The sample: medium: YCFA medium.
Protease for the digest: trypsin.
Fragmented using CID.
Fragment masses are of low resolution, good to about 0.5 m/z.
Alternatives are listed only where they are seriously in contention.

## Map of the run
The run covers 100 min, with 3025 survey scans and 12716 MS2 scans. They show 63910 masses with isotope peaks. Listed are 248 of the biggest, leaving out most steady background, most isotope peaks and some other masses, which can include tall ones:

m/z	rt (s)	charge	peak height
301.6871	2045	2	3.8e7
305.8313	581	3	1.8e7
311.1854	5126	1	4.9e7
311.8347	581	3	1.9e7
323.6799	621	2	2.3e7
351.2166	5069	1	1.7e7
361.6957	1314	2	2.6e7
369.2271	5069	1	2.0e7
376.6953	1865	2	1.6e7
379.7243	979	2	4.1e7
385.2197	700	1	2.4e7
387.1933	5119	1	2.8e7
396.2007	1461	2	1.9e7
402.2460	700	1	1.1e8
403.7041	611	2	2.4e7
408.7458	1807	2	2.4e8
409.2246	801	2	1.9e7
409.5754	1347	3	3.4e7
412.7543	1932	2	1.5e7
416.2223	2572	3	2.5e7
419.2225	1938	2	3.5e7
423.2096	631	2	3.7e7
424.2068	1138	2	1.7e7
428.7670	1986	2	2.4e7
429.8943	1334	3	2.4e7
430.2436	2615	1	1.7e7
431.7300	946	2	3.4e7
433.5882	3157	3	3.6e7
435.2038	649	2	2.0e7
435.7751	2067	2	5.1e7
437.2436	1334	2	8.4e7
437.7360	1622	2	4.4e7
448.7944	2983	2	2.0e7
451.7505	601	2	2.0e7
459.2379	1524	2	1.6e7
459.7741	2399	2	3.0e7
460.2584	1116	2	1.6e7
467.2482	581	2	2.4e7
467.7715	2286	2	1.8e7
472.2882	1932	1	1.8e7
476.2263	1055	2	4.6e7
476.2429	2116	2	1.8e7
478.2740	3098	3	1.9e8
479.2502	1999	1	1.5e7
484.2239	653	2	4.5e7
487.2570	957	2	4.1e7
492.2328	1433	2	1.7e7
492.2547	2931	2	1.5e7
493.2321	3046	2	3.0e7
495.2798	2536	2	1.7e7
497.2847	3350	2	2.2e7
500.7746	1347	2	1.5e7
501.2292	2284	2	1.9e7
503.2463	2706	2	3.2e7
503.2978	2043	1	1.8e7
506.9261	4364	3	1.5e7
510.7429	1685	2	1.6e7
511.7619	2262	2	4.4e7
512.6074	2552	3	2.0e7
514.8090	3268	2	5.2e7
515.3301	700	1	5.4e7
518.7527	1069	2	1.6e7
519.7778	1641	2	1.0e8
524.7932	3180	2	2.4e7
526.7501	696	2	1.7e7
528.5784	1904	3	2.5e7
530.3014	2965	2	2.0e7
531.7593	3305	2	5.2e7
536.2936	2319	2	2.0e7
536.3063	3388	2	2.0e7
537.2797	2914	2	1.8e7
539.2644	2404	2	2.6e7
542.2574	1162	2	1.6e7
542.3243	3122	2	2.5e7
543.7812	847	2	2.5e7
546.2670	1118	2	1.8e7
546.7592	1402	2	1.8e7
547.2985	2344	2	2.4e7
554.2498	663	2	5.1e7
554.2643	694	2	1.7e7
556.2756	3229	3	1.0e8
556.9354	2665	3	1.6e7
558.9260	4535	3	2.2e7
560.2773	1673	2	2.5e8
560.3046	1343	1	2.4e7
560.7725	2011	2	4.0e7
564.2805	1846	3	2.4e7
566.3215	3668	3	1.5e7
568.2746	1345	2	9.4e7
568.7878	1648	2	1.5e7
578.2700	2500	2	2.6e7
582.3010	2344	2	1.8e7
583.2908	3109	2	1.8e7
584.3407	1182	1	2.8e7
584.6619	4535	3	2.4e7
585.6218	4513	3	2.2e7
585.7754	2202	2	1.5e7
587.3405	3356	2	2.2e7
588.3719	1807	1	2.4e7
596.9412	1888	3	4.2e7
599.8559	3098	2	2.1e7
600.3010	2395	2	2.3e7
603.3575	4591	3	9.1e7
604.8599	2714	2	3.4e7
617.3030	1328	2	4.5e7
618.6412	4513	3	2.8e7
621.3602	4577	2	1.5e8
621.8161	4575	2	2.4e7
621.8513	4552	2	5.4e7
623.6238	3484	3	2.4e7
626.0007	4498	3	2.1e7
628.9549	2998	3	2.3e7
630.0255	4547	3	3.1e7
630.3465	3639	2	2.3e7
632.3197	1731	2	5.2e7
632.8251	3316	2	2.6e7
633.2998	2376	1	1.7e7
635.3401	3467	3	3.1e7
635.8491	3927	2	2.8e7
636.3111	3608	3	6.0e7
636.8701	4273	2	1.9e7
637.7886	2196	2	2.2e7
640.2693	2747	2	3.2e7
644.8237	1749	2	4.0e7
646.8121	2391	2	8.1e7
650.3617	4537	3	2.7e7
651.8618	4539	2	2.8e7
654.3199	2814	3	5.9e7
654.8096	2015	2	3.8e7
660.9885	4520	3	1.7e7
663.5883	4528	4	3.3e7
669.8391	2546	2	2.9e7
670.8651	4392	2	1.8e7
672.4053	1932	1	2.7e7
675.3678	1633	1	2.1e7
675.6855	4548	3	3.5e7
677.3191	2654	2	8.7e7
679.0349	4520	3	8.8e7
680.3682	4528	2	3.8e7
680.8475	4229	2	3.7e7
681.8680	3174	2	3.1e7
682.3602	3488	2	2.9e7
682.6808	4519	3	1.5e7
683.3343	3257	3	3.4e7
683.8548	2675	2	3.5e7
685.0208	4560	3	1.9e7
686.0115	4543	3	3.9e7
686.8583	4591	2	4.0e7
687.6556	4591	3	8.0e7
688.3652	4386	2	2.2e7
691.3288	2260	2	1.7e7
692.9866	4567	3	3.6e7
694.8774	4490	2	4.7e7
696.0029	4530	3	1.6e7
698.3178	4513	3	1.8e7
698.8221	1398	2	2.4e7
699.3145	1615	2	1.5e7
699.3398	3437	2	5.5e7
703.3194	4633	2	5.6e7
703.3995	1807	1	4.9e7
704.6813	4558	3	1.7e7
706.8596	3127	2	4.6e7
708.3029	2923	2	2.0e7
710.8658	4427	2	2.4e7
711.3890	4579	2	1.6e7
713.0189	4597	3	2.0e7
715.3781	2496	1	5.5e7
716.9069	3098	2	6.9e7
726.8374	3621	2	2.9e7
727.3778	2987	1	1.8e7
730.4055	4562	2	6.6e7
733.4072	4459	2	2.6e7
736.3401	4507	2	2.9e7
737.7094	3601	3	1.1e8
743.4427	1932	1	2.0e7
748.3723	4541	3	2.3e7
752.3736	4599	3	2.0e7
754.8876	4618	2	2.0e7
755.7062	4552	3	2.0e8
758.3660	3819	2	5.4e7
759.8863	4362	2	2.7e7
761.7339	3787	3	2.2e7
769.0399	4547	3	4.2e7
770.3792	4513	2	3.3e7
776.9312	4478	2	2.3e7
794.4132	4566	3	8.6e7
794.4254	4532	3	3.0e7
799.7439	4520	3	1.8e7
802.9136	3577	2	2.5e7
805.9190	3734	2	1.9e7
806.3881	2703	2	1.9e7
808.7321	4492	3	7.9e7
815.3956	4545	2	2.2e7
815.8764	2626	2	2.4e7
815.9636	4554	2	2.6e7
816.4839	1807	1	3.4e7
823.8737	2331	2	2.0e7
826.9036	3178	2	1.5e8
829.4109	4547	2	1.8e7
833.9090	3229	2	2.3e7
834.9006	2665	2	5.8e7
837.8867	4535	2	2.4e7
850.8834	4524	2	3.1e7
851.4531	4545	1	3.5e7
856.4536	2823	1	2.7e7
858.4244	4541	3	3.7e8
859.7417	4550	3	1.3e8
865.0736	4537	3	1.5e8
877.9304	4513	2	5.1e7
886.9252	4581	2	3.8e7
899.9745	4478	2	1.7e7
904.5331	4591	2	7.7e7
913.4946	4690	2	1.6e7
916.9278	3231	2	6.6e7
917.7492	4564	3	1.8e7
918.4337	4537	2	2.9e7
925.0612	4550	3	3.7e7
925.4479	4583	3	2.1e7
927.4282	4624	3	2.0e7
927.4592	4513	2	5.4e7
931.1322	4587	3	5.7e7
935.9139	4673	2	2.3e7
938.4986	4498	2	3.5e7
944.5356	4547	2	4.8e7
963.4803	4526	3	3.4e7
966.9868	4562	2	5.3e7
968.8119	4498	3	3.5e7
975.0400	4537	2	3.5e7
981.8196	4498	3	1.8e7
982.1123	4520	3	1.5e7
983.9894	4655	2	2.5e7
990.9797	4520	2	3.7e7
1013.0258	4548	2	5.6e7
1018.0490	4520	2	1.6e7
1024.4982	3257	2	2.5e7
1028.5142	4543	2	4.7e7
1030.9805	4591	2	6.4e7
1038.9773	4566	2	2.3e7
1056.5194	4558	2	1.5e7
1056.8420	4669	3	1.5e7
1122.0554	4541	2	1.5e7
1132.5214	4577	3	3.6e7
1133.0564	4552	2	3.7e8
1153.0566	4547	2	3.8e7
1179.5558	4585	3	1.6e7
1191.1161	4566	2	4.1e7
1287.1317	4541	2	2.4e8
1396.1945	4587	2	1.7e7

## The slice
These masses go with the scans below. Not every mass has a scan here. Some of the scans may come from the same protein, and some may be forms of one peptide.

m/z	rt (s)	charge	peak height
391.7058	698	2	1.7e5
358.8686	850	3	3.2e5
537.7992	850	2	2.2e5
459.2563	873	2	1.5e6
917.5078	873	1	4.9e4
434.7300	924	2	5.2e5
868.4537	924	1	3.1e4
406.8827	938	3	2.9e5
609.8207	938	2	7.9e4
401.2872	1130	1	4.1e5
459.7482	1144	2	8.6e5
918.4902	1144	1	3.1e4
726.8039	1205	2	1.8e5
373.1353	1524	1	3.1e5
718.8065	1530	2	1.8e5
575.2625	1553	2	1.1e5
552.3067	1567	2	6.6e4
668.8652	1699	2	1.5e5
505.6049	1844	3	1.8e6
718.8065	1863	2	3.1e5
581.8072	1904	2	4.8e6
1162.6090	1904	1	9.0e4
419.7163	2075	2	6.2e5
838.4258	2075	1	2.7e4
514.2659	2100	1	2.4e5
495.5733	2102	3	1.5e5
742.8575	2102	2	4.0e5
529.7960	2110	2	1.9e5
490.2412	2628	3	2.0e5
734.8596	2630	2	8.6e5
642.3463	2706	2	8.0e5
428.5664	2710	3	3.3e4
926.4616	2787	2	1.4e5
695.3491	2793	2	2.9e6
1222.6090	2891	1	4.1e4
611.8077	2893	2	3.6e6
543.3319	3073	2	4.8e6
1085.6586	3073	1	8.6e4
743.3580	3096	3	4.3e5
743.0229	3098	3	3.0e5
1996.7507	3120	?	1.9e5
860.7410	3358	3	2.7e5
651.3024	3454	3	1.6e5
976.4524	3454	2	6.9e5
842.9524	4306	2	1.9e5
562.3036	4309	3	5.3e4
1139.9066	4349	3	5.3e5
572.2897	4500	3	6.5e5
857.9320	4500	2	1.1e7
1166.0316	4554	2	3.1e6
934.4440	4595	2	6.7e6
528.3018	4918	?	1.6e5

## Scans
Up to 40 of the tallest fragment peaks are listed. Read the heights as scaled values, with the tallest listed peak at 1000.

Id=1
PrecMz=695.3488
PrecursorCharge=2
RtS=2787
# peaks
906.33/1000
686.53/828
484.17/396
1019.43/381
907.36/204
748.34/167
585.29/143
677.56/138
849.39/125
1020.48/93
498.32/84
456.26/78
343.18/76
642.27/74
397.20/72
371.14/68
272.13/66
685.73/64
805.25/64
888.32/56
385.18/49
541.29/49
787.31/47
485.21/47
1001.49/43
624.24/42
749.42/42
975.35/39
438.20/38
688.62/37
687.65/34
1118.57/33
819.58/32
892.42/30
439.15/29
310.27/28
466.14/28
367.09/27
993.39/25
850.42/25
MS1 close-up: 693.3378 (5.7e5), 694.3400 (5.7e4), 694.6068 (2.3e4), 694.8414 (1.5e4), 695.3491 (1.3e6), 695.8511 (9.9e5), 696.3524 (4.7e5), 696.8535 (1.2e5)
Fragment assignments: y2 = 310.27, y3 = 397.20, y4 = 498.32, y5 = 585.29, y6 = 748.34, y7 = 849.39, y8 = 906.33, y9 = 1019.43, y10 = 1118.57, b3 = 272.13, b4 = 371.14, b5 = 484.17, b6 = 541.29, b7 = 642.27, b9 = 892.42, b10 = 993.39, y8-18 = 888.32, y9-18 = 1001.49, b7-18 = 624.24, b8-18 = 787.31, a4 = 343.18, a5 = 456.26, precursor-18^2 = 686.53, b5 iso1 = 485.21, y6 iso1 = 749.42, y7 iso1 = 850.42, y8 iso1 = 907.36, y9 iso1 = 1020.48
Leading candidate: VGDVLGTYSTSYK
How sure: very strong

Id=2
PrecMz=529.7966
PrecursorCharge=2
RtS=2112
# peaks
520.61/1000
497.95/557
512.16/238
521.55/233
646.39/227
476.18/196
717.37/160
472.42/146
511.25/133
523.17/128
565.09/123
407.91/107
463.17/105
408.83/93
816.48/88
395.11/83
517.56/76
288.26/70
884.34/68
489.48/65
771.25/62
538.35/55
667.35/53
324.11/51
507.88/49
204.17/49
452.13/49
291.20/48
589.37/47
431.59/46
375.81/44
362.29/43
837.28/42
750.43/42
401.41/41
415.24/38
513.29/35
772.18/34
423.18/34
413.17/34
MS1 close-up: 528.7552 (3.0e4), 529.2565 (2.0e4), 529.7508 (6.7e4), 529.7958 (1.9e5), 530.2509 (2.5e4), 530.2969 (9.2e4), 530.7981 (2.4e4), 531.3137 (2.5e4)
Fragment assignments: y2 = 204.17, y3 = 291.20, y4 = 362.29, y5 = 476.18, y6 = 589.37, y7 = 646.39, y8 = 717.37, y9 = 816.48, b4 = 413.17, b3-18 = 324.11, b4-18 = 395.11, b5-18 = 452.13, b8-18 = 750.43, precursor-18^2 = 520.61
Leading candidate: EIVAGLNASGK
How sure: very strong

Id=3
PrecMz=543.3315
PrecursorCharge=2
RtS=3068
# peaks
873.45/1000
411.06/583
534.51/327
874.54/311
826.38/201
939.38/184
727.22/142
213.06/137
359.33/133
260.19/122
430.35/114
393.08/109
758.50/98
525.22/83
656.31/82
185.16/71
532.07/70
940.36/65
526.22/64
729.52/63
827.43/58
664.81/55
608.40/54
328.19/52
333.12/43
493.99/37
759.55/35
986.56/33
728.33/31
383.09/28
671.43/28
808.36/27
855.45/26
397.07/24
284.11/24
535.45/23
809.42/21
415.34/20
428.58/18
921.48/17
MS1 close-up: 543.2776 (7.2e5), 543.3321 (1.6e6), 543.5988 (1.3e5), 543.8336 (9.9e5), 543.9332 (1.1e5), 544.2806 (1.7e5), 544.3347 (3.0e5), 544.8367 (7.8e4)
Fragment assignments: y2 = 260.19, y3 = 359.33, y4 = 430.35, y6 = 671.43, y7 = 758.50, y8 = 873.45, y9 = 986.56, y9^2 = 493.99, b2 = 213.06, b3 = 328.19, b6 = 656.31, b7 = 727.22, b8 = 826.38, b9 = 939.38, y8-18 = 855.45, b4-18 = 397.07, b5-18 = 525.22, b8-18 = 808.36, b9-18 = 921.48, a2 = 185.16, precursor-18^2 = 534.51, b7 iso1 = 728.33, y7 iso1 = 759.55, b8 iso1 = 827.43, y8 iso1 = 874.54, b9 iso1 = 940.36
Leading candidate: VLDSQLAVLK
How sure: very strong

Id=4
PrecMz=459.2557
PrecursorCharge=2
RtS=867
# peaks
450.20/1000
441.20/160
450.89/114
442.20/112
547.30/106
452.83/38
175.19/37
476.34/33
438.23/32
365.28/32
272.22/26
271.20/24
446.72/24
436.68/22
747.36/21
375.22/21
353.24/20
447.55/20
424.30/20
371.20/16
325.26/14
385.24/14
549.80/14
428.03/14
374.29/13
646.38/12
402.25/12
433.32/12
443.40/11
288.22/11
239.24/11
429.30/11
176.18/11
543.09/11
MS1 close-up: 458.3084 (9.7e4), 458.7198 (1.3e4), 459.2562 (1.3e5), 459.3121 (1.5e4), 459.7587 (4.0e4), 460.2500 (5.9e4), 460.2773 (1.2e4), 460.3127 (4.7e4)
Fragment assignments: y4 = 375.22, y5 = 476.34, y6 = 547.30, y8 = 747.36, b3 = 272.22, y8-18^2 = 365.28, b4-18 = 353.24, precursor-18^2 = 450.20
Leading candidate: LGTVATGNGK
How sure: very strong

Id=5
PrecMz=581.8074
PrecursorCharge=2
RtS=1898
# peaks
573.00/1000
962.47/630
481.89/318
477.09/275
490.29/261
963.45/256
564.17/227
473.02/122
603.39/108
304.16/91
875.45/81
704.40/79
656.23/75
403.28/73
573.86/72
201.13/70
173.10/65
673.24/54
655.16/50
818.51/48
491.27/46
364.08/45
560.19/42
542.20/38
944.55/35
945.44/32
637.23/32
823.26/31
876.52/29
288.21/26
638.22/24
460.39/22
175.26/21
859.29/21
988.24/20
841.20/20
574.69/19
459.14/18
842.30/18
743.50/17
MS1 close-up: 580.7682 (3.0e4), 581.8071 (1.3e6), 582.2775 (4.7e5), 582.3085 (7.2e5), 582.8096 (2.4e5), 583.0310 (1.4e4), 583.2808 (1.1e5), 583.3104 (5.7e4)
Fragment assignments: y1 = 175.26, y2 = 304.16, y3 = 403.28, y4 = 490.29, y5 = 603.39, y6 = 704.40, y7 = 818.51, y8 = 875.45, y9 = 962.47, y9^2 = 481.89, b2 = 201.13, b3 = 288.21, b5 = 459.14, b6 = 560.19, b7 = 673.24, y9-18 = 944.55, y9-18^2 = 473.02, b6-18 = 542.20, b7-17 = 656.23, a2 = 173.10, precursor-18^2 = 573.00, y4 iso1 = 491.27, y8 iso1 = 876.52, y9 iso1 = 963.45
Leading candidate: SISGNTLSVER
How sure: very strong

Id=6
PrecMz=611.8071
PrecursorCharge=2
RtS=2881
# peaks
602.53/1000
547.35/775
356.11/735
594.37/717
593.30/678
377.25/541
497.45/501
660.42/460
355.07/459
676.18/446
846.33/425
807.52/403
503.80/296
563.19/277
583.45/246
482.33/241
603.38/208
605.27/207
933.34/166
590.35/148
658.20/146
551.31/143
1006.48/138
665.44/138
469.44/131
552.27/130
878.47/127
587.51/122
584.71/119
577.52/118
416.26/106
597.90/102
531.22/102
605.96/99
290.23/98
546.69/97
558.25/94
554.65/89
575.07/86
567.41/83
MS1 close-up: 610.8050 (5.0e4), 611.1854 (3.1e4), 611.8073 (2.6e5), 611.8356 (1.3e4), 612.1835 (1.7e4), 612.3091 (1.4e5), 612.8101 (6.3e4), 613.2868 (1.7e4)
Fragment assignments: y2 = 290.23, y3 = 377.25, y5 = 547.35, y6 = 660.42, y7 = 807.52, y8 = 878.47, y9 = 1006.48, y9^2 = 503.80, b4 = 416.26, b5 = 563.19, b6 = 676.18, b8 = 846.33, b9 = 933.34, b6-18 = 658.20, precursor-18^2 = 602.53
Leading candidate: TDQAFIGISDR
How sure: very strong

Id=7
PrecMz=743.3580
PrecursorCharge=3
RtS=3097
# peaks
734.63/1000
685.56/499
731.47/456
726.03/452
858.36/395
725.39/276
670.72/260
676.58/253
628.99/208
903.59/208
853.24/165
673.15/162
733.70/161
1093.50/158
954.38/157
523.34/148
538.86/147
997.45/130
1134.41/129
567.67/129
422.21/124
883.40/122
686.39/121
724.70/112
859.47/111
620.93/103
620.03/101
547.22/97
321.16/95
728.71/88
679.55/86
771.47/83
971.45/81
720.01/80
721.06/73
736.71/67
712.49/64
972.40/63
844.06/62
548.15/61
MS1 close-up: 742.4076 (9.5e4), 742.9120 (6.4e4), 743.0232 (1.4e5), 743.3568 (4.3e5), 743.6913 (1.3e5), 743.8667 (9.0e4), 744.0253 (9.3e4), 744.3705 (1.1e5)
Fragment assignments: y3 = 321.16, y4 = 422.21, y5 = 523.34, y8 = 858.36, y9 = 971.45, y10 = 1134.41, y10^2 = 567.67, y12^2 = 673.15, b7 = 883.40, b9 = 1093.50, b9^2 = 547.22, b10^2 = 628.99, b11^2 = 685.56, b13^2 = 771.47, b15^2 = 903.59, b17^2 = 997.45, y7-18 = 725.39, b10-18^2 = 620.03, b14-18^2 = 844.06, b14^2 or y15-18^2 = 853.24, y9-17 or b16^2 = 954.38, y8 iso1 = 859.47, y9 iso1 = 972.40
Leading candidate: FKNNTDYPIYIDGYTTSSK via the M+1 peak
How sure: very strong

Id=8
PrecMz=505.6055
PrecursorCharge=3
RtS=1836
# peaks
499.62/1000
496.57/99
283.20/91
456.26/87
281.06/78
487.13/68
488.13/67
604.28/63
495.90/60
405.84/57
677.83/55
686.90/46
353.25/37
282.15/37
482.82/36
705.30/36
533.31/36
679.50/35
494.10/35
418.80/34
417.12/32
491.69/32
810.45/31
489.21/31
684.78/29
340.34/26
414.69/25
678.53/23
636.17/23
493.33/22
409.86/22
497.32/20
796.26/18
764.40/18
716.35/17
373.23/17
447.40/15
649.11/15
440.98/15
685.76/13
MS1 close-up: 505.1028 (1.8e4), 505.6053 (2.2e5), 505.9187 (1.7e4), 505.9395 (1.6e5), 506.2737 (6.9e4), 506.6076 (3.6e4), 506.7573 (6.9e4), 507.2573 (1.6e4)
Fragment assignments: nothing assigned
Leading candidate: unknown

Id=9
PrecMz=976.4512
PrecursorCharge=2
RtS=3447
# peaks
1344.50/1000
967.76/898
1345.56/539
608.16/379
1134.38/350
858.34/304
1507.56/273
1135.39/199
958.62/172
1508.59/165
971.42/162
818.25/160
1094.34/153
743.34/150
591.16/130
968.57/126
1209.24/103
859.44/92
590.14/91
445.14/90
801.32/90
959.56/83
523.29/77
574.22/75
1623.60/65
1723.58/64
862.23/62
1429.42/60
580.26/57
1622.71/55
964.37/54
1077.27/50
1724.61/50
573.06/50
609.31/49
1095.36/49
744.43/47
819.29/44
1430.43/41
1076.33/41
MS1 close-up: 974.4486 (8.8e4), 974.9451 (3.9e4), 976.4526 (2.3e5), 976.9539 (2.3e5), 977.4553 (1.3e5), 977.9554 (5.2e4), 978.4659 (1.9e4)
Fragment assignments: y5 = 523.29, y7 = 743.34, y8 = 858.34, y9 = 971.42, y10 = 1134.38, y12 = 1344.50, y13 = 1507.56, y14 = 1622.71, y15 = 1723.58, y15^2 = 862.23, b4 = 445.14, b5 = 608.16, b7 = 818.25, b9 = 1094.34, b10 = 1209.24, b12 = 1429.42, b5-18 = 590.14, b5-17 = 591.16, b7-17 = 801.32, b8-17 = 964.37, b9-18 = 1076.33, b9-17 = 1077.27, a5 = 580.26, precursor-18^2 = 967.76, b5 iso1 = 609.31, y7 iso1 = 744.43, b7 iso1 = 819.29, y8 iso1 = 859.44, b9 iso1 = 1095.36, y10 iso1 = 1135.39, y12 iso1 = 1345.56, b12 iso1 = 1430.43, y13 iso1 = 1508.59, y14 iso1 = 1623.60, y15 iso1 = 1724.61
Leading candidate: NNTDYPIYIDGYTTSSK
How sure: very strong

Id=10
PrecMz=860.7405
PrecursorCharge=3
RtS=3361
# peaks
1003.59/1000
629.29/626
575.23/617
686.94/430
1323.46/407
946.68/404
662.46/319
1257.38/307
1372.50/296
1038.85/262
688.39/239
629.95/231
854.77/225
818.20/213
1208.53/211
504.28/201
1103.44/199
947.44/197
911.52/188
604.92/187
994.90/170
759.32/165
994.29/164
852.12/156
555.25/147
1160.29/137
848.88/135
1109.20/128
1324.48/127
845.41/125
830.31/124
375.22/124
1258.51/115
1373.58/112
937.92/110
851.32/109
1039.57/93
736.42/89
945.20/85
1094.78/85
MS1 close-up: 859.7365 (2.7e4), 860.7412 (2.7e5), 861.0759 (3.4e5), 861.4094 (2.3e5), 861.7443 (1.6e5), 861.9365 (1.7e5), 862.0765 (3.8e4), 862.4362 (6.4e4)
Fragment assignments: y4 = 375.22, y5 = 504.28, y6 = 575.23, y7 = 688.39, y8 = 759.32, y9 = 830.31, y10 = 945.20, y13 = 1257.38, y13^2 = 629.29, y14 = 1372.50, y14^2 = 686.94, y15^2 = 736.42, b7 = 845.41, b9^2 = 555.25, b10 = 1208.53, b10^2 = 604.92, b11 = 1323.46, b11^2 = 662.46, b16^2 = 911.52, b18^2 = 1003.59, b19^2 = 1038.85, b20^2 = 1103.44, b17-18^2 = 937.92, y16^2 or b14^2 = 818.20, b17^2 or b8 = 946.68, b21^2 or y12 = 1160.29, precursor-18^3 = 854.77, y13 iso1 = 1258.51, b11 iso1 = 1324.48, y14 iso1 = 1373.58
Leading candidate: YNHSMIVTYVDPSQDAAIAENGGK
How sure: very strong

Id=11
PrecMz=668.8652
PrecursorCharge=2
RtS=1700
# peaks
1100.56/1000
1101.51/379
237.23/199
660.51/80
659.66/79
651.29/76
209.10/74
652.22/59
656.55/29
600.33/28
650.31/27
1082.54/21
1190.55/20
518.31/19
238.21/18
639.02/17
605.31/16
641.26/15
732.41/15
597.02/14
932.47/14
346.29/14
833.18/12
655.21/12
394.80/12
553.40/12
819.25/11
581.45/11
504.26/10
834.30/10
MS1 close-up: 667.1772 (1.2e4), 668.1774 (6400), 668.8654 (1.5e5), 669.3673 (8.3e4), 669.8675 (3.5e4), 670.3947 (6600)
Fragment assignments: y5 = 518.31, y11 = 1100.56, y12^2 = 600.33, b2 = 237.23, b5 = 504.26, b6 = 605.31, b12 = 1190.55, y11-18 = 1082.54, a2 = 209.10, precursor-18^2 = 659.66, y11 iso1 = 1101.51
Leading candidate: HVPAVTVDGNTVK
How sure: very strong

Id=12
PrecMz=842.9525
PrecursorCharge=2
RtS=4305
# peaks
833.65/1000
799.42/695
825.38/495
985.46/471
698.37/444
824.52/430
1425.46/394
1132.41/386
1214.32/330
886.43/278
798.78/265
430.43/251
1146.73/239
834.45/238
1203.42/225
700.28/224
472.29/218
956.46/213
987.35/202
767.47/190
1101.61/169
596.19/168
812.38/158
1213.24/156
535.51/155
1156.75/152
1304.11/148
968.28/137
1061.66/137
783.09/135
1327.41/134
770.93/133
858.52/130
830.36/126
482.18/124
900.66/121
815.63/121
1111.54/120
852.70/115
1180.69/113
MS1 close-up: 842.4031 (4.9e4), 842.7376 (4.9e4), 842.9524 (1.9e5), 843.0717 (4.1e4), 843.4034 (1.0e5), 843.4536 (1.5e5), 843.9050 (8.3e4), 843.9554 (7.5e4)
Fragment assignments: y4 = 472.29, y6 = 698.37, y7 = 799.42, y8 = 985.46, y9 = 1132.41, y10 = 1203.42, b5 = 482.18, b7 = 700.28, b8 = 886.43, b9 = 987.35, b13 = 1425.46, y8-17 = 968.28, precursor-18^2 = 833.65
Leading candidate: LPVATAFWTPEPDLK
How sure: very strong

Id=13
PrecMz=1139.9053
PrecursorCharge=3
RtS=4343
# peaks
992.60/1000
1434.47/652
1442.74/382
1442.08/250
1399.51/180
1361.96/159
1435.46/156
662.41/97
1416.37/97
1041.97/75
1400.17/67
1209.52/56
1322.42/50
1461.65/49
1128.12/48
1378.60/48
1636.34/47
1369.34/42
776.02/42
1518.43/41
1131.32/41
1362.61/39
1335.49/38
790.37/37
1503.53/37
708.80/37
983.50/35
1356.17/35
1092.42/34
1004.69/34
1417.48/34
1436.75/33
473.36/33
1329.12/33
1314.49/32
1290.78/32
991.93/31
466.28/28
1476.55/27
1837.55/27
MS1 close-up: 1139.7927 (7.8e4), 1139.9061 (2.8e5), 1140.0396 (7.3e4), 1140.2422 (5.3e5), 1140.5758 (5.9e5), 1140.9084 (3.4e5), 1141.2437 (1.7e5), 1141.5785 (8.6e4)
Fragment assignments: y4 = 466.28, y6 = 662.41, y7 = 790.37, y18^2 = 992.60, y19^2 = 1041.97, y20^2 = 1092.42, b12 = 1335.49, b13 = 1434.47, b24^2 = 1314.49, b25^2 = 1378.60, b27^2 = 1476.55, b30^2 = 1636.34, y13-18 = 1436.75, y18-18^2 = 983.50, y25-18^2 or y25-17^2 = 1361.96, b13 iso1 = 1435.46
Leading candidate: VVTYQSNVLETTVPDTDTYVLDSSQPVGYVK
How sure: weak

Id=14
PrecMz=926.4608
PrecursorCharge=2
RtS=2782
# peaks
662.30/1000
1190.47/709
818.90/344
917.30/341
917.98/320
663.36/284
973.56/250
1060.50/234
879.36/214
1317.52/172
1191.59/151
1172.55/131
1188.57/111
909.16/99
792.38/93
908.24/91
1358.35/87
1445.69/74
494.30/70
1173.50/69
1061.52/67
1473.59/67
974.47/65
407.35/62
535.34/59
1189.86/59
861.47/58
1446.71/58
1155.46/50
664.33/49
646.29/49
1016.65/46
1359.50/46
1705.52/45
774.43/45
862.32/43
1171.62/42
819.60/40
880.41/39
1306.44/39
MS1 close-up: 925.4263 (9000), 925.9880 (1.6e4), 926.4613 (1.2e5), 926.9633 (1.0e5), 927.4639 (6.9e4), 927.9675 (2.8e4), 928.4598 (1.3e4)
Fragment assignments: y3 = 407.35, y4 = 494.30, y6 = 662.30, y9 = 973.56, y10 = 1060.50, y11 = 1188.57, y12 = 1317.52, y14 = 1473.59, y15^2 = 818.90, b5 = 535.34, b7 = 792.38, b8 = 879.36, b11 = 1190.47, b13 = 1358.35, b14 = 1445.69, y11-17 = 1171.62, b6-18 = 646.29, b7-18 = 774.43, b8-18 = 861.47, b11-18 = 1172.55, precursor-18^2 = 917.30, y6 iso1 = 663.36, b8 iso1 = 880.41, y9 iso1 = 974.47, y10 iso1 = 1061.52, b11 iso1 = 1191.59, b13 iso1 = 1359.50, b14 iso1 = 1446.71
Leading candidate: SQYGVEQSPTLPASPYK
How sure: very strong

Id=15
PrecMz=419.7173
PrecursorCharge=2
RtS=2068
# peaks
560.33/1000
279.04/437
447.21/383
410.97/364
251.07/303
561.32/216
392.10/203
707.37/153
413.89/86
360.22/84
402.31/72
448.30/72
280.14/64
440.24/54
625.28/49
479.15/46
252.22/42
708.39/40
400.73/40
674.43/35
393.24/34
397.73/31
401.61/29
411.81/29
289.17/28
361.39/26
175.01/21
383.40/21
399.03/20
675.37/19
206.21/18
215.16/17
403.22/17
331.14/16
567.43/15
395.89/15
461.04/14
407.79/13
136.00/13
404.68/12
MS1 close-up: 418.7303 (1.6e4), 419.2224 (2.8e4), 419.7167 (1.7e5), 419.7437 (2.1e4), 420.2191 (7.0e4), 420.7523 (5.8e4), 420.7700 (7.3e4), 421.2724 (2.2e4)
Fragment assignments: y1 = 175.01, y2 = 289.17, y3 = 360.22, y4 = 447.21, y5 = 560.33, y6 = 707.37, b2 = 279.04, b3 = 392.10, b4 = 479.15, a2 = 251.07, precursor-18^2 = 410.97, y3 iso1 = 361.39, b3 iso1 = 393.24, y4 iso1 = 448.30, y5 iso1 = 561.32, y6 iso1 = 708.39
Leading candidate: MFLSANR
How sure: very strong

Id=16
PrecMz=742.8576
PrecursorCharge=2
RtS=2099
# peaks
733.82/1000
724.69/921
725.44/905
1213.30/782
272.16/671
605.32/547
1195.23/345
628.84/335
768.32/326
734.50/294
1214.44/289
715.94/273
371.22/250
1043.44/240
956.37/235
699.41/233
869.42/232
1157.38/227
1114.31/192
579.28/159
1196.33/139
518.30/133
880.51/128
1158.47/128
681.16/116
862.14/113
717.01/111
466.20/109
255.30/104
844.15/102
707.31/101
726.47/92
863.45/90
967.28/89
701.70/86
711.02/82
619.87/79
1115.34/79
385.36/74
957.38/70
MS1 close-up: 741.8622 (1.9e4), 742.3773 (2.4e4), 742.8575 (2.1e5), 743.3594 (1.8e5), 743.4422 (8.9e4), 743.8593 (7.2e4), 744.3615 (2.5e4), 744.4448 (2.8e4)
Fragment assignments: y2 = 272.16, y3 = 371.22, y4 = 518.30, y5 = 605.32, y6 = 768.32, y7 = 869.42, y8 = 956.37, y9 = 1043.44, y10 = 1157.38, y10^2 = 579.28, y11^2 = 628.84, b8 = 880.51, b9 = 967.28, b10 = 1114.31, y11-18^2 = 619.87, b8-17 = 863.45, precursor-18^2 = 733.82, y8 iso1 = 957.38, b10 iso1 = 1115.34, y10 iso1 = 1158.47
Leading candidate: EVVNSSTYSM(ox)VPR
How sure: very strong

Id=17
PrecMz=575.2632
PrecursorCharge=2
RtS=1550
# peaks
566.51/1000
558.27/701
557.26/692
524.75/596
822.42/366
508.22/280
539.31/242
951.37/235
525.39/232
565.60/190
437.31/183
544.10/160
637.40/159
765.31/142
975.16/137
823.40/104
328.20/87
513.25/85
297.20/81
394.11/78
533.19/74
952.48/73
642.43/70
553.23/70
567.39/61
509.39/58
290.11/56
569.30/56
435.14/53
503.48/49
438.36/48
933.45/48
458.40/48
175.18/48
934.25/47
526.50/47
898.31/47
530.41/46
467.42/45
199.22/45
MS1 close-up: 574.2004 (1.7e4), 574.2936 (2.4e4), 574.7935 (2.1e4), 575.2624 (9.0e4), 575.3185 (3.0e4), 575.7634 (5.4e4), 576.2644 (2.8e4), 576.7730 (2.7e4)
Fragment assignments: y1 = 175.18, y2 = 290.11, y3 = 437.31, y4 = 508.22, y5 = 637.40, y6 = 765.31, y7 = 822.42, y8 = 951.37, y9^2 = 524.75, b2 = 199.22, b3 = 328.20, b5 = 513.25, b6 = 642.43, y8-18 = 933.45, precursor-18^2 = 566.51, y3 iso1 = 438.36, y4 iso1 = 509.39, y7 iso1 = 823.40, y8 iso1 = 952.48
Leading candidate: TPEGQEAFDR
How sure: very strong

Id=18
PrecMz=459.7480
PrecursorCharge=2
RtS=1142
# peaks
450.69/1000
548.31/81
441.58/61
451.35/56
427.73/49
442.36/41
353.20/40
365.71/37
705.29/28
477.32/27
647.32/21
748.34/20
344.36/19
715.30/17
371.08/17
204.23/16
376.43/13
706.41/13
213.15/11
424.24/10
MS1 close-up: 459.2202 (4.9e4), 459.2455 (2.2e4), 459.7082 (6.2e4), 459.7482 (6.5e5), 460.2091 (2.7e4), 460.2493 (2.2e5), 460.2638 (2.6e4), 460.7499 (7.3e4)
Fragment assignments: y2 = 204.23, y5 = 477.32, y6 = 548.31, y7 = 647.32, y8 = 748.34, y8-18^2 = 365.71, b4-18 = 353.20, precursor-18^2 = 450.69
Leading candidate: LGTVATGN(deam)GK
How sure: strong

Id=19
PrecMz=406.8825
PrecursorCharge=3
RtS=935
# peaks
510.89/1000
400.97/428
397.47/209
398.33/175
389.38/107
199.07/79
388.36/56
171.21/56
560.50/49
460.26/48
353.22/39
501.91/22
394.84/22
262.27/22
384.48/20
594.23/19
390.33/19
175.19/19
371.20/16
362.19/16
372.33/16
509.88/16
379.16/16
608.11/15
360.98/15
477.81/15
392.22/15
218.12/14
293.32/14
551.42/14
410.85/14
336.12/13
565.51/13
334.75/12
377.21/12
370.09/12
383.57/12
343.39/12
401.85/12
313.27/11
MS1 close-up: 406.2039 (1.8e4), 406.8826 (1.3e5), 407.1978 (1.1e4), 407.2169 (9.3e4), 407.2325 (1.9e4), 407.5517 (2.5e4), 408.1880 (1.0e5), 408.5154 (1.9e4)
Fragment assignments: y2 = 262.27, y6^2 = 353.22, y8^2 = 460.26, y9^2 = 510.89, y10^2 = 560.50, b2 = 199.07, y9-18^2 = 501.91, a2 = 171.21, precursor-18^3 = 400.97
Leading candidate: VVTVN(deam)GKEESR
How sure: strong

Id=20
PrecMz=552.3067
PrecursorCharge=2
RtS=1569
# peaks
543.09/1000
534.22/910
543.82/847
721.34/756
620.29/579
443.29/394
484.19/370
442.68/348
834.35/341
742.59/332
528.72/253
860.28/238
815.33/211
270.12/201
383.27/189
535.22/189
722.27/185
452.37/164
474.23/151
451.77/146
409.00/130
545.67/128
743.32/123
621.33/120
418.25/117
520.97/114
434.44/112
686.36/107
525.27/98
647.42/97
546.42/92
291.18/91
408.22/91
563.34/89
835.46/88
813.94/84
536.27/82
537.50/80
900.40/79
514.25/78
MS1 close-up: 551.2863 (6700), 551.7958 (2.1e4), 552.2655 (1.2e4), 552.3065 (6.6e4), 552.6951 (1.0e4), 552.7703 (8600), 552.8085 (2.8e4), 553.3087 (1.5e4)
Fragment assignments: y3 = 291.18, y6 = 563.34, y7 = 620.29, y8 = 721.34, y9 = 834.35, y10^2 = 474.23, b3 = 270.12, b4 = 383.27, b5 = 484.19, b8 = 742.59, b10 = 900.40, precursor-18^2 = 543.09, y7 iso1 = 621.33, y8 iso1 = 722.27, y9 iso1 = 835.46
Leading candidate: GVLITGSNASGK
How sure: very strong

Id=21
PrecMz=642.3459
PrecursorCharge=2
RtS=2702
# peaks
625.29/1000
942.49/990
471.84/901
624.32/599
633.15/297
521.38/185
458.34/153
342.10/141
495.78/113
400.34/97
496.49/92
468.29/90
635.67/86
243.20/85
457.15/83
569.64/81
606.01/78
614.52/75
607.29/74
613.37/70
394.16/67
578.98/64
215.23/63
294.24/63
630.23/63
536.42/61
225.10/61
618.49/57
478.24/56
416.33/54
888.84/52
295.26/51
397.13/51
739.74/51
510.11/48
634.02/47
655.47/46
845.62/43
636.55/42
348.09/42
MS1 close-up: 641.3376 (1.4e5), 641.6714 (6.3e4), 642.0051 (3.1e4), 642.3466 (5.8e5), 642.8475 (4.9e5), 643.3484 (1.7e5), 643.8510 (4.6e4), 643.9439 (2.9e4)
Fragment assignments: y6 = 618.49, y9 = 845.62, y10 = 942.49, y10^2 = 471.84, y11^2 = 521.38, b2 = 243.20, b3 = 342.10, b5 = 496.49, b2-18 = 225.10, b5-18 = 478.24, a2 = 215.23, a5 = 468.29, precursor-18^2 = 633.15
Leading candidate: ELVPGAVDGAVEK
How sure: strong

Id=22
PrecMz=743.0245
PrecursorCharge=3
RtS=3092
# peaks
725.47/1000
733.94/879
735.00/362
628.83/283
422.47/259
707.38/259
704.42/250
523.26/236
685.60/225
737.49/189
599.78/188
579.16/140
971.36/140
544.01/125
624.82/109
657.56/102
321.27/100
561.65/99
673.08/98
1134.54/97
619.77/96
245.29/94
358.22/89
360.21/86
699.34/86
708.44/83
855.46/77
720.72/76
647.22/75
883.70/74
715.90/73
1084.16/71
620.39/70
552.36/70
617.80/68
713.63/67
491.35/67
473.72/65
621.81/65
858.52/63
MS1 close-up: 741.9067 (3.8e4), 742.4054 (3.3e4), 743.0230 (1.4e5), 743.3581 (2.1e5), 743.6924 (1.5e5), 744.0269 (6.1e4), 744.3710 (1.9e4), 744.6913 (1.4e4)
Against scan 9, this peptide measures about 275.16 Da heavier. The peaks in common include scan 9's y5, y8, y9 and y10.
Fragment assignments: y3 = 321.27, y4 = 422.47, y5 = 523.26, y8 = 858.52, y9 = 971.36, y10 = 1134.54, y12^2 = 673.08, b10^2 = 628.83, b11^2 = 685.60, y7-18 = 725.47, b10-18^2 = 619.77, b12-18^2 = 733.94, a7 = 855.46
Leading candidate: FKNNTDYPIYIDGYTTSSK
How sure: strong

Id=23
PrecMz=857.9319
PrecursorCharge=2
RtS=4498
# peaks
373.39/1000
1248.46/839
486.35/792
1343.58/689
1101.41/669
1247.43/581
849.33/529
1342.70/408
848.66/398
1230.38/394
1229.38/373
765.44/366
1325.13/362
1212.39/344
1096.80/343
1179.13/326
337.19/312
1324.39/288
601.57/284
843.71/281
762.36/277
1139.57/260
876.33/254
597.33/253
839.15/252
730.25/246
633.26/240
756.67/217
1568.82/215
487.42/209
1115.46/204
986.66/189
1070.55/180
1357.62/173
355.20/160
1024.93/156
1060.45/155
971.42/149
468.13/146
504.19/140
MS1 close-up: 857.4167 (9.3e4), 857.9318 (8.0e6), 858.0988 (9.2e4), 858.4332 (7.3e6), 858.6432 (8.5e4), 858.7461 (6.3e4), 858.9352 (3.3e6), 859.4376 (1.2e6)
Fragment assignments: y3 = 373.39, y4 = 486.35, y5 = 601.57, y6 = 730.25, y7 = 843.71, y8 = 971.42, y10 = 1247.43, b4 = 355.20, b5 = 468.13, b11 = 1229.38, b12 = 1342.70, b14 = 1568.82, b4-18 = 337.19, b6-18 = 597.33, precursor-18^2 = 849.33, y4 iso1 = 487.42
Leading candidate: EGPAIFEQLEDLPEK
How sure: very strong

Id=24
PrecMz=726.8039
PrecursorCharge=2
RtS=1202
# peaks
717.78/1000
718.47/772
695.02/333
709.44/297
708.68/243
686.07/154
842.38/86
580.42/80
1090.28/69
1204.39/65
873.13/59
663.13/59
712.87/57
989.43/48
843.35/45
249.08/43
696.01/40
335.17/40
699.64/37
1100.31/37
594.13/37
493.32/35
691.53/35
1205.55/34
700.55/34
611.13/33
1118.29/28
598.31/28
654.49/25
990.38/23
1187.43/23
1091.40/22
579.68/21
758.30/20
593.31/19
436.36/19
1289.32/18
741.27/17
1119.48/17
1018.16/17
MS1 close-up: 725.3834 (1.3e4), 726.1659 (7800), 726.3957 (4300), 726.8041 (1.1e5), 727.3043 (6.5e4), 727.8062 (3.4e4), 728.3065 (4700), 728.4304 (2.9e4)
Fragment assignments: y5 = 493.32, y6 = 580.42, y7 = 695.02, y8 = 842.38, y11 = 1204.39, b2 = 249.08, b5 = 611.13, b6 = 758.30, b7 = 873.13, b10 = 1118.29, b5-18 = 593.31, b5-17 = 594.13, b6-17 = 741.27, b10-18 = 1100.31, precursor-18^2 = 717.78, y7 iso1 = 696.01, y8 iso1 = 843.35, b10 iso1 = 1119.48
Leading candidate: M(ox)TNTM(ox)FDSGTSTK
How sure: very strong

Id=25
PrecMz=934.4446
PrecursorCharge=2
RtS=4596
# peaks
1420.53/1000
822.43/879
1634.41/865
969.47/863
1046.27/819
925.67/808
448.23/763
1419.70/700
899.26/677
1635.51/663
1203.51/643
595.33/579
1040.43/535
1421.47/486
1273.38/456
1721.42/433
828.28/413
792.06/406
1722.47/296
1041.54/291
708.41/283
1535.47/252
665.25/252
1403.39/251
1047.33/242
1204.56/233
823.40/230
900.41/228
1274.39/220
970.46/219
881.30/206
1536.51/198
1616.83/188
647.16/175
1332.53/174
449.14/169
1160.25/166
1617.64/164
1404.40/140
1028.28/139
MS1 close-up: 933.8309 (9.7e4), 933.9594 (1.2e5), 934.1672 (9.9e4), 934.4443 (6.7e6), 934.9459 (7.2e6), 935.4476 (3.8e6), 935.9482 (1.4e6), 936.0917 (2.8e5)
Fragment assignments: y4 = 448.23, y5 = 595.33, y6 = 708.41, y7 = 822.43, y8 = 969.47, y9 = 1040.43, y10 = 1203.51, y11 = 1332.53, y12 = 1419.70, y13^2 = 792.06, b6 = 665.25, b7 = 828.28, b8 = 899.26, b9 = 1046.27, b10 = 1160.25, b11 = 1273.38, b12 = 1420.53, b13 = 1535.47, b14 = 1634.41, b6-18 = 647.16, b8-18 = 881.30, b9-18 = 1028.28, b12-17 = 1403.39, b14-18 = 1616.83, precursor-18^2 = 925.67, y7 iso1 = 823.40, b8 iso1 = 900.41, y8 iso1 = 970.46, y9 iso1 = 1041.54, b9 iso1 = 1047.33, y10 iso1 = 1204.56, b11 iso1 = 1274.39, b12-17 iso1 = 1404.40, b12 iso1 = 1421.47, b13 iso1 = 1536.51, b14 iso1 = 1635.51
Leading candidate: DGLYSEYAFNLFDVSK
How sure: very strong

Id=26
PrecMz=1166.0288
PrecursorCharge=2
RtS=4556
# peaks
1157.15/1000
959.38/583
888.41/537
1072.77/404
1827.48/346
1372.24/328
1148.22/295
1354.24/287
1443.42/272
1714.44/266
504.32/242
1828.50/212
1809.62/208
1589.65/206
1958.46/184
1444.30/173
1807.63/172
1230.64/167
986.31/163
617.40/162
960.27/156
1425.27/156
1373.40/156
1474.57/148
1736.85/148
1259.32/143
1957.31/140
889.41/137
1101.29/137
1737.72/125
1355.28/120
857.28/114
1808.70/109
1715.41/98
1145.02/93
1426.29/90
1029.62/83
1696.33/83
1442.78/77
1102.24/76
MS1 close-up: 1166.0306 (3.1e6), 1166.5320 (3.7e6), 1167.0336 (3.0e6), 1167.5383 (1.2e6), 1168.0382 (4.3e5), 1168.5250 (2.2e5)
Fragment assignments: y4 = 504.32, y5 = 617.40, y8 = 888.41, y9 = 959.38, y12 = 1230.64, y14 = 1474.57, y15 = 1589.65, y16 = 1736.85, y17 = 1807.63, y18^2 = 986.31, y19^2 = 1029.62, b8 = 857.28, b10 = 1101.29, b12 = 1259.32, b13 = 1372.24, b14 = 1443.42, b17 = 1714.44, b18 = 1827.48, b13-18 = 1354.24, b18-18 = 1809.62, y20^2 or y10 = 1072.77, precursor-18^2 = 1157.15, y8 iso1 = 889.41, y9 iso1 = 960.27, b10 iso1 = 1102.24, b13-18 iso1 = 1355.28, b13 iso1 = 1373.40, b14 iso1 = 1444.30, b17 iso1 = 1715.41, y16 iso1 = 1737.72, y17 iso1 = 1808.70, b18 iso1 = 1828.50
Leading candidate: DASSYAFDDEGTLAGDVIEIDK
How sure: very strong

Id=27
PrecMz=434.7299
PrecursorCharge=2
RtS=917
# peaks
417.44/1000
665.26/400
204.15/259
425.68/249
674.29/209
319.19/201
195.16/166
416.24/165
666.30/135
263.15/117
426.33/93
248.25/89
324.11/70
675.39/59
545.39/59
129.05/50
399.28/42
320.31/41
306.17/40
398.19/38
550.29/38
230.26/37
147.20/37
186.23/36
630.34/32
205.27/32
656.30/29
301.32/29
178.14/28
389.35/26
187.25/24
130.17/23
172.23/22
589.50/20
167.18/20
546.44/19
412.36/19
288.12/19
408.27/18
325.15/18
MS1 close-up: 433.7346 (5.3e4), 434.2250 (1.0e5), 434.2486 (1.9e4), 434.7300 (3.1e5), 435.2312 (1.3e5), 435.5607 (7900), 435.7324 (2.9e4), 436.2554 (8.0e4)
Fragment assignments: y1 = 147.20, y2 = 204.15, y3 = 319.19, y5 = 545.39, y6 = 674.29, b2 = 195.16, b3 = 324.11, b5 = 550.29, b6 = 665.26, y1-18 = 129.05, y2-18 = 186.23, y6-18 = 656.30, b3-18 = 306.17, precursor-18^2 = 425.68, y5 iso1 = 546.44, b6 iso1 = 666.30, y6 iso1 = 675.39
Leading candidate: GHEIIDGK
How sure: strong

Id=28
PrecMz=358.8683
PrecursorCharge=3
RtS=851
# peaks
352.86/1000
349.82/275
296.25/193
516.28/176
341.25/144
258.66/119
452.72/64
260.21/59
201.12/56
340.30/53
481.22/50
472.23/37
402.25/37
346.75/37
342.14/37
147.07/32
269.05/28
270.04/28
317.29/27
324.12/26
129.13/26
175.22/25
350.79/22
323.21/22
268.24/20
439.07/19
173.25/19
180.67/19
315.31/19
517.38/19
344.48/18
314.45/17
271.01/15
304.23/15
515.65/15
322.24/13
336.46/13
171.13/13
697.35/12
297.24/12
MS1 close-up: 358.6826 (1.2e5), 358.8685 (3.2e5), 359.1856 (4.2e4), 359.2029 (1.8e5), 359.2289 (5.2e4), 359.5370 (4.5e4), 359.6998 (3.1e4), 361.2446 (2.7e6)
Fragment assignments: y1 = 175.22, y6^2 = 317.29, y7^2 = 352.86, y8^2 = 402.25, y9^2 = 452.72, y10^2 = 481.22, y9-18^3 = 296.25
Leading candidate: LGTVATGN(deam)GKR
How sure: strong

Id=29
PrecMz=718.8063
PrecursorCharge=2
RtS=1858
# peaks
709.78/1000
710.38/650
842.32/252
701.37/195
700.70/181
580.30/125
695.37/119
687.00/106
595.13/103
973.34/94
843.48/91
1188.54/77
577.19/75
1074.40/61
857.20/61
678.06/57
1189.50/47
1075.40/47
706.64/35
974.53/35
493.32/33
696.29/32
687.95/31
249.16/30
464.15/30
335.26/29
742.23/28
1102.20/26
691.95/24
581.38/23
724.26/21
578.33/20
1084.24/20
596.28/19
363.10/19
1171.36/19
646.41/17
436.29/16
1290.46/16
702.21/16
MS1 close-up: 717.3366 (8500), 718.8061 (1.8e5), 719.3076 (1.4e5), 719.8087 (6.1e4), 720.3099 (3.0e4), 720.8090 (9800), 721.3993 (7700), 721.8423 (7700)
Against scan 24, this peptide measures about 16.00 Da lighter. Recurring here: that scan's b2, y5, y6, y7 and y8. Shifted by that mass: scan 24's b5 to 595.13, b6 to 742.23, b7 to 857.20, b10 to 1102.20, y11 to 1188.54.
Fragment assignments: y5 = 493.32, y6 = 580.30, y7 = 695.37, y8 = 842.32, y9 = 973.34, y11 = 1188.54, b2 = 249.16, b3 = 363.10, b4 = 464.15, b5 = 595.13, b6 = 742.23, b7 = 857.20, b10 = 1102.20, b12 = 1290.46, b5-18 = 577.19, b6-18 = 724.26, precursor-18^2 = 709.78, y6 iso1 = 581.38, b5 iso1 = 596.28, y7 iso1 = 696.29, y8 iso1 = 843.48, y9 iso1 = 974.53
Leading candidate: M(ox)TNTMFDSGTSTK
How sure: very strong

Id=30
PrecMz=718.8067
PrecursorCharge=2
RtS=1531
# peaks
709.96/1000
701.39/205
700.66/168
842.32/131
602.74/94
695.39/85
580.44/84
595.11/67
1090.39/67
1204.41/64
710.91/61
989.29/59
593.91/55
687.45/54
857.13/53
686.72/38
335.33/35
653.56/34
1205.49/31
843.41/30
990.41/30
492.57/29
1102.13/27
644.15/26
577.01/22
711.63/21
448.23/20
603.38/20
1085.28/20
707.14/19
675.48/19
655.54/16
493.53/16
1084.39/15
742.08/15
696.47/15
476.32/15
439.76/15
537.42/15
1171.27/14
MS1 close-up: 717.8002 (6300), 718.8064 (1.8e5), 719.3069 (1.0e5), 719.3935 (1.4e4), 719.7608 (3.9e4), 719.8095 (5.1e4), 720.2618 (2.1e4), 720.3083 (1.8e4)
Same precursor as scan 29, but 5 min earlier. A modification may sit on another residue here, which would move the fragments between the two sites. The peaks in common include scan 29's b5, b7, y6, y7 and y8.
Fragment assignments: y3 = 335.33, y6 = 580.44, y7 = 695.39, y8 = 842.32, y9 = 989.29, y10 = 1090.39, y11 = 1204.41, y11^2 = 602.74, b4 = 448.23, b5 = 595.11, b7 = 857.13, b5-18 = 577.01, precursor-18^2 = 709.96, y7 iso1 = 696.47, y8 iso1 = 843.41, y9 iso1 = 990.41, y11 iso1 = 1205.49
Leading candidate: MTNTM(ox)FDSGTSTK
How sure: very strong

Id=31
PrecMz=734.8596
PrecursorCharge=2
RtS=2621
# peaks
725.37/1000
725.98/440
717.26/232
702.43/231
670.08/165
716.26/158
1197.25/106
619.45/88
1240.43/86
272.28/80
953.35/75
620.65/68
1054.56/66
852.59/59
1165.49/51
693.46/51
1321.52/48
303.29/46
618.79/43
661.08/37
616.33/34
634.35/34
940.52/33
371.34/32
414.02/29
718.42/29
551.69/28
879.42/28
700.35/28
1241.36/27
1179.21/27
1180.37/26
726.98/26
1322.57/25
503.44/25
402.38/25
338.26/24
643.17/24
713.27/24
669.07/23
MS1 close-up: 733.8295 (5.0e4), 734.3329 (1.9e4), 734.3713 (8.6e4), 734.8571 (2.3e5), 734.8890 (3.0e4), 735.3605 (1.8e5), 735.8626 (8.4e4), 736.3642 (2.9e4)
Compared with scan 16, the neutral mass is about 16.00 Da lighter. The peaks in common include scan 16's y2 and y3. Shifted by that mass: scan 16's y8 to 940.52.
Fragment assignments: y2 = 272.28, y3 = 371.34, y8 = 940.52, y11 = 1240.43, y12^2 = 670.08, b6 = 616.33, b7 = 717.26, b11 = 1197.25, b7-17 = 700.35, precursor-18^2 = 725.37, b7 iso1 = 718.42, y11 iso1 = 1241.36
Leading candidate: EVVNSSTYSMVPR
How sure: very strong

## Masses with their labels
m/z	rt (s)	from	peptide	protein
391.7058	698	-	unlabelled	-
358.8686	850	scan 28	LGTVATGN(deam)GKR	TldD protein (A0A1M5TXM7)
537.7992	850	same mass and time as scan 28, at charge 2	LGTVATGN(deam)GKR	TldD protein (A0A1M5TXM7)
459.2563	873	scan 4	LGTVATGNGK	TldD protein (A0A1M5TXM7)
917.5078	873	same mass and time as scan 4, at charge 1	LGTVATGNGK	TldD protein (A0A1M5TXM7)
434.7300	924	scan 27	GHEIIDGK	TldD protein (A0A1M5TXM7)
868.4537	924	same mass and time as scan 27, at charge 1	GHEIIDGK	TldD protein (A0A1M5TXM7)
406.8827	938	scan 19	VVTVN(deam)GKEESR	Vancomycin resistance protein YoaR, contains peptidoglycan-binding and VanW domains (A0A1M5UZT2)
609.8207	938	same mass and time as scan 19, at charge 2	VVTVN(deam)GKEESR	Vancomycin resistance protein YoaR, contains peptidoglycan-binding and VanW domains (A0A1M5UZT2)
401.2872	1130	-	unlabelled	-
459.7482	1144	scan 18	LGTVATGN(deam)GK	TldD protein (A0A1M5TXM7)
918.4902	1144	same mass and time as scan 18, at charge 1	LGTVATGN(deam)GK	TldD protein (A0A1M5TXM7)
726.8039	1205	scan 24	M(ox)TNTM(ox)FDSGTSTK	TldD protein (A0A1M5TXM7)
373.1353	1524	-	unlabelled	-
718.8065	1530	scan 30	MTNTM(ox)FDSGTSTK	TldD protein (A0A1M5TXM7)
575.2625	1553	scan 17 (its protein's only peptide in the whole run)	TPEGQEAFDR	galT (rests on one peptide)
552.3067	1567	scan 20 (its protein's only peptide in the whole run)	GVLITGSNASGK	MutS domain V (A0A1M5WK65) (rests on one peptide)
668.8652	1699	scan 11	HVPAVTVDGNTVK	Desulfoferrodoxin (A0A1M5XSY4)
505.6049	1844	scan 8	unlabelled	-
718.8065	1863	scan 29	M(ox)TNTMFDSGTSTK	TldD protein (A0A1M5TXM7)
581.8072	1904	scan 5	SISGNTLSVER	TldD protein (A0A1M5TXM7)
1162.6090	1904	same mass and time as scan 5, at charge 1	SISGNTLSVER	TldD protein (A0A1M5TXM7)
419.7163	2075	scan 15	MFLSANR	TldD protein (A0A1M5TXM7)
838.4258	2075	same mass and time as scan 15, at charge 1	MFLSANR	TldD protein (A0A1M5TXM7)
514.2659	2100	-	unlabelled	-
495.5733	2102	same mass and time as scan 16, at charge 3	EVVNSSTYSM(ox)VPR	Vancomycin resistance protein YoaR, contains peptidoglycan-binding and VanW domains (A0A1M5UZT2)
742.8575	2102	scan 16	EVVNSSTYSM(ox)VPR	Vancomycin resistance protein YoaR, contains peptidoglycan-binding and VanW domains (A0A1M5UZT2)
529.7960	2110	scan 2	EIVAGLNASGK	araA
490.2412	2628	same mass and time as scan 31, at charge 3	EVVNSSTYSMVPR	Vancomycin resistance protein YoaR, contains peptidoglycan-binding and VanW domains (A0A1M5UZT2)
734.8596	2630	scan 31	EVVNSSTYSMVPR	Vancomycin resistance protein YoaR, contains peptidoglycan-binding and VanW domains (A0A1M5UZT2)
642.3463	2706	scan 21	ELVPGAVDGAVEK	Desulfoferrodoxin (A0A1M5XSY4)
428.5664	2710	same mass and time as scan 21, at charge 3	ELVPGAVDGAVEK	Desulfoferrodoxin (A0A1M5XSY4)
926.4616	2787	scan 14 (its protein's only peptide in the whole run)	SQYGVEQSPTLPASPYK	Uncharacterized protein (A0A1M5PNP3) (rests on one peptide)
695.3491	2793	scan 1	VGDVLGTYSTSYK	Vancomycin resistance protein YoaR, contains peptidoglycan-binding and VanW domains (A0A1M5UZT2)
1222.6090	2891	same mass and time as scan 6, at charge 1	TDQAFIGISDR	TldD protein (A0A1M5TXM7)
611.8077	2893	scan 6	TDQAFIGISDR	TldD protein (A0A1M5TXM7)
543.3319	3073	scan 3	VLDSQLAVLK	TldD protein (A0A1M5TXM7)
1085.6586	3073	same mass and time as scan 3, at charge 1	VLDSQLAVLK	TldD protein (A0A1M5TXM7)
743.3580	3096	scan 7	FKNNTDYPIYIDGYTTSSK via the M+1 peak	Vancomycin resistance protein YoaR, contains peptidoglycan-binding and VanW domains (A0A1M5UZT2)
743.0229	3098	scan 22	FKNNTDYPIYIDGYTTSSK	Vancomycin resistance protein YoaR, contains peptidoglycan-binding and VanW domains (A0A1M5UZT2)
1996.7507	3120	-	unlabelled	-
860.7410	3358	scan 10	YNHSMIVTYVDPSQDAAIAENGGK	Vancomycin resistance protein YoaR, contains peptidoglycan-binding and VanW domains (A0A1M5UZT2)
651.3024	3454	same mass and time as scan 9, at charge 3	NNTDYPIYIDGYTTSSK	Vancomycin resistance protein YoaR, contains peptidoglycan-binding and VanW domains (A0A1M5UZT2)
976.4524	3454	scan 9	NNTDYPIYIDGYTTSSK	Vancomycin resistance protein YoaR, contains peptidoglycan-binding and VanW domains (A0A1M5UZT2)
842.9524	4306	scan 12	LPVATAFWTPEPDLK	araA
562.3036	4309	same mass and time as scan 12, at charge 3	LPVATAFWTPEPDLK	araA
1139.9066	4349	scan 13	VVTYQSNVLETTVPDTDTYVLDSSQPVGYVK (uncertain)	Vancomycin resistance protein YoaR, contains peptidoglycan-binding and VanW domains (A0A1M5UZT2), if the peptide is right
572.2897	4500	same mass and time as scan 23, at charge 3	EGPAIFEQLEDLPEK	TldD protein (A0A1M5TXM7)
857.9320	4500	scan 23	EGPAIFEQLEDLPEK	TldD protein (A0A1M5TXM7)
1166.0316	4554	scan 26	DASSYAFDDEGTLAGDVIEIDK	TldD protein (A0A1M5TXM7)
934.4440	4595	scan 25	DGLYSEYAFNLFDVSK	TldD protein (A0A1M5TXM7)
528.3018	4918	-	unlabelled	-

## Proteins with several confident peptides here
- Scans 1, 7, 9, 10, 16, 19, 22 and 31: 6 peptides of Vancomycin resistance protein YoaR, contains peptidoglycan-binding and VanW domains (SAMN02745229_00798, A0A1M5UZT2, Butyrivibrio fibrisolvens). These scans cover residues 214-226, 310-333, 337-355 and 418-441 of its 533 residues. Scan 13 may belong here too.
- Scans 2 and 12: 2 peptides of L-arabinose isomerase (araA, A0A1M5V5I3, Butyrivibrio fibrisolvens). These scans cover residues 33-43 and 423-437 of its 500 residues.
- Scans 3, 4, 5, 6, 15, 18, 23, 24, 25, 26, 27, 28, 29 and 30: 11 peptides of TldD protein (SAMN02745229_00647, A0A1M5TXM7, Butyrivibrio fibrisolvens). These scans cover residues 50-60, 69-84, 95-104, 174-180, 203-228, 304-325, 341-351, 362-374 and 409-416 of its 477 residues.
- Scans 11 and 21: 2 peptides of Desulfoferrodoxin (SAMN02745229_01306, A0A1M5XSY4, Butyrivibrio fibrisolvens). These scans cover residues 32-57 of its 124 residues.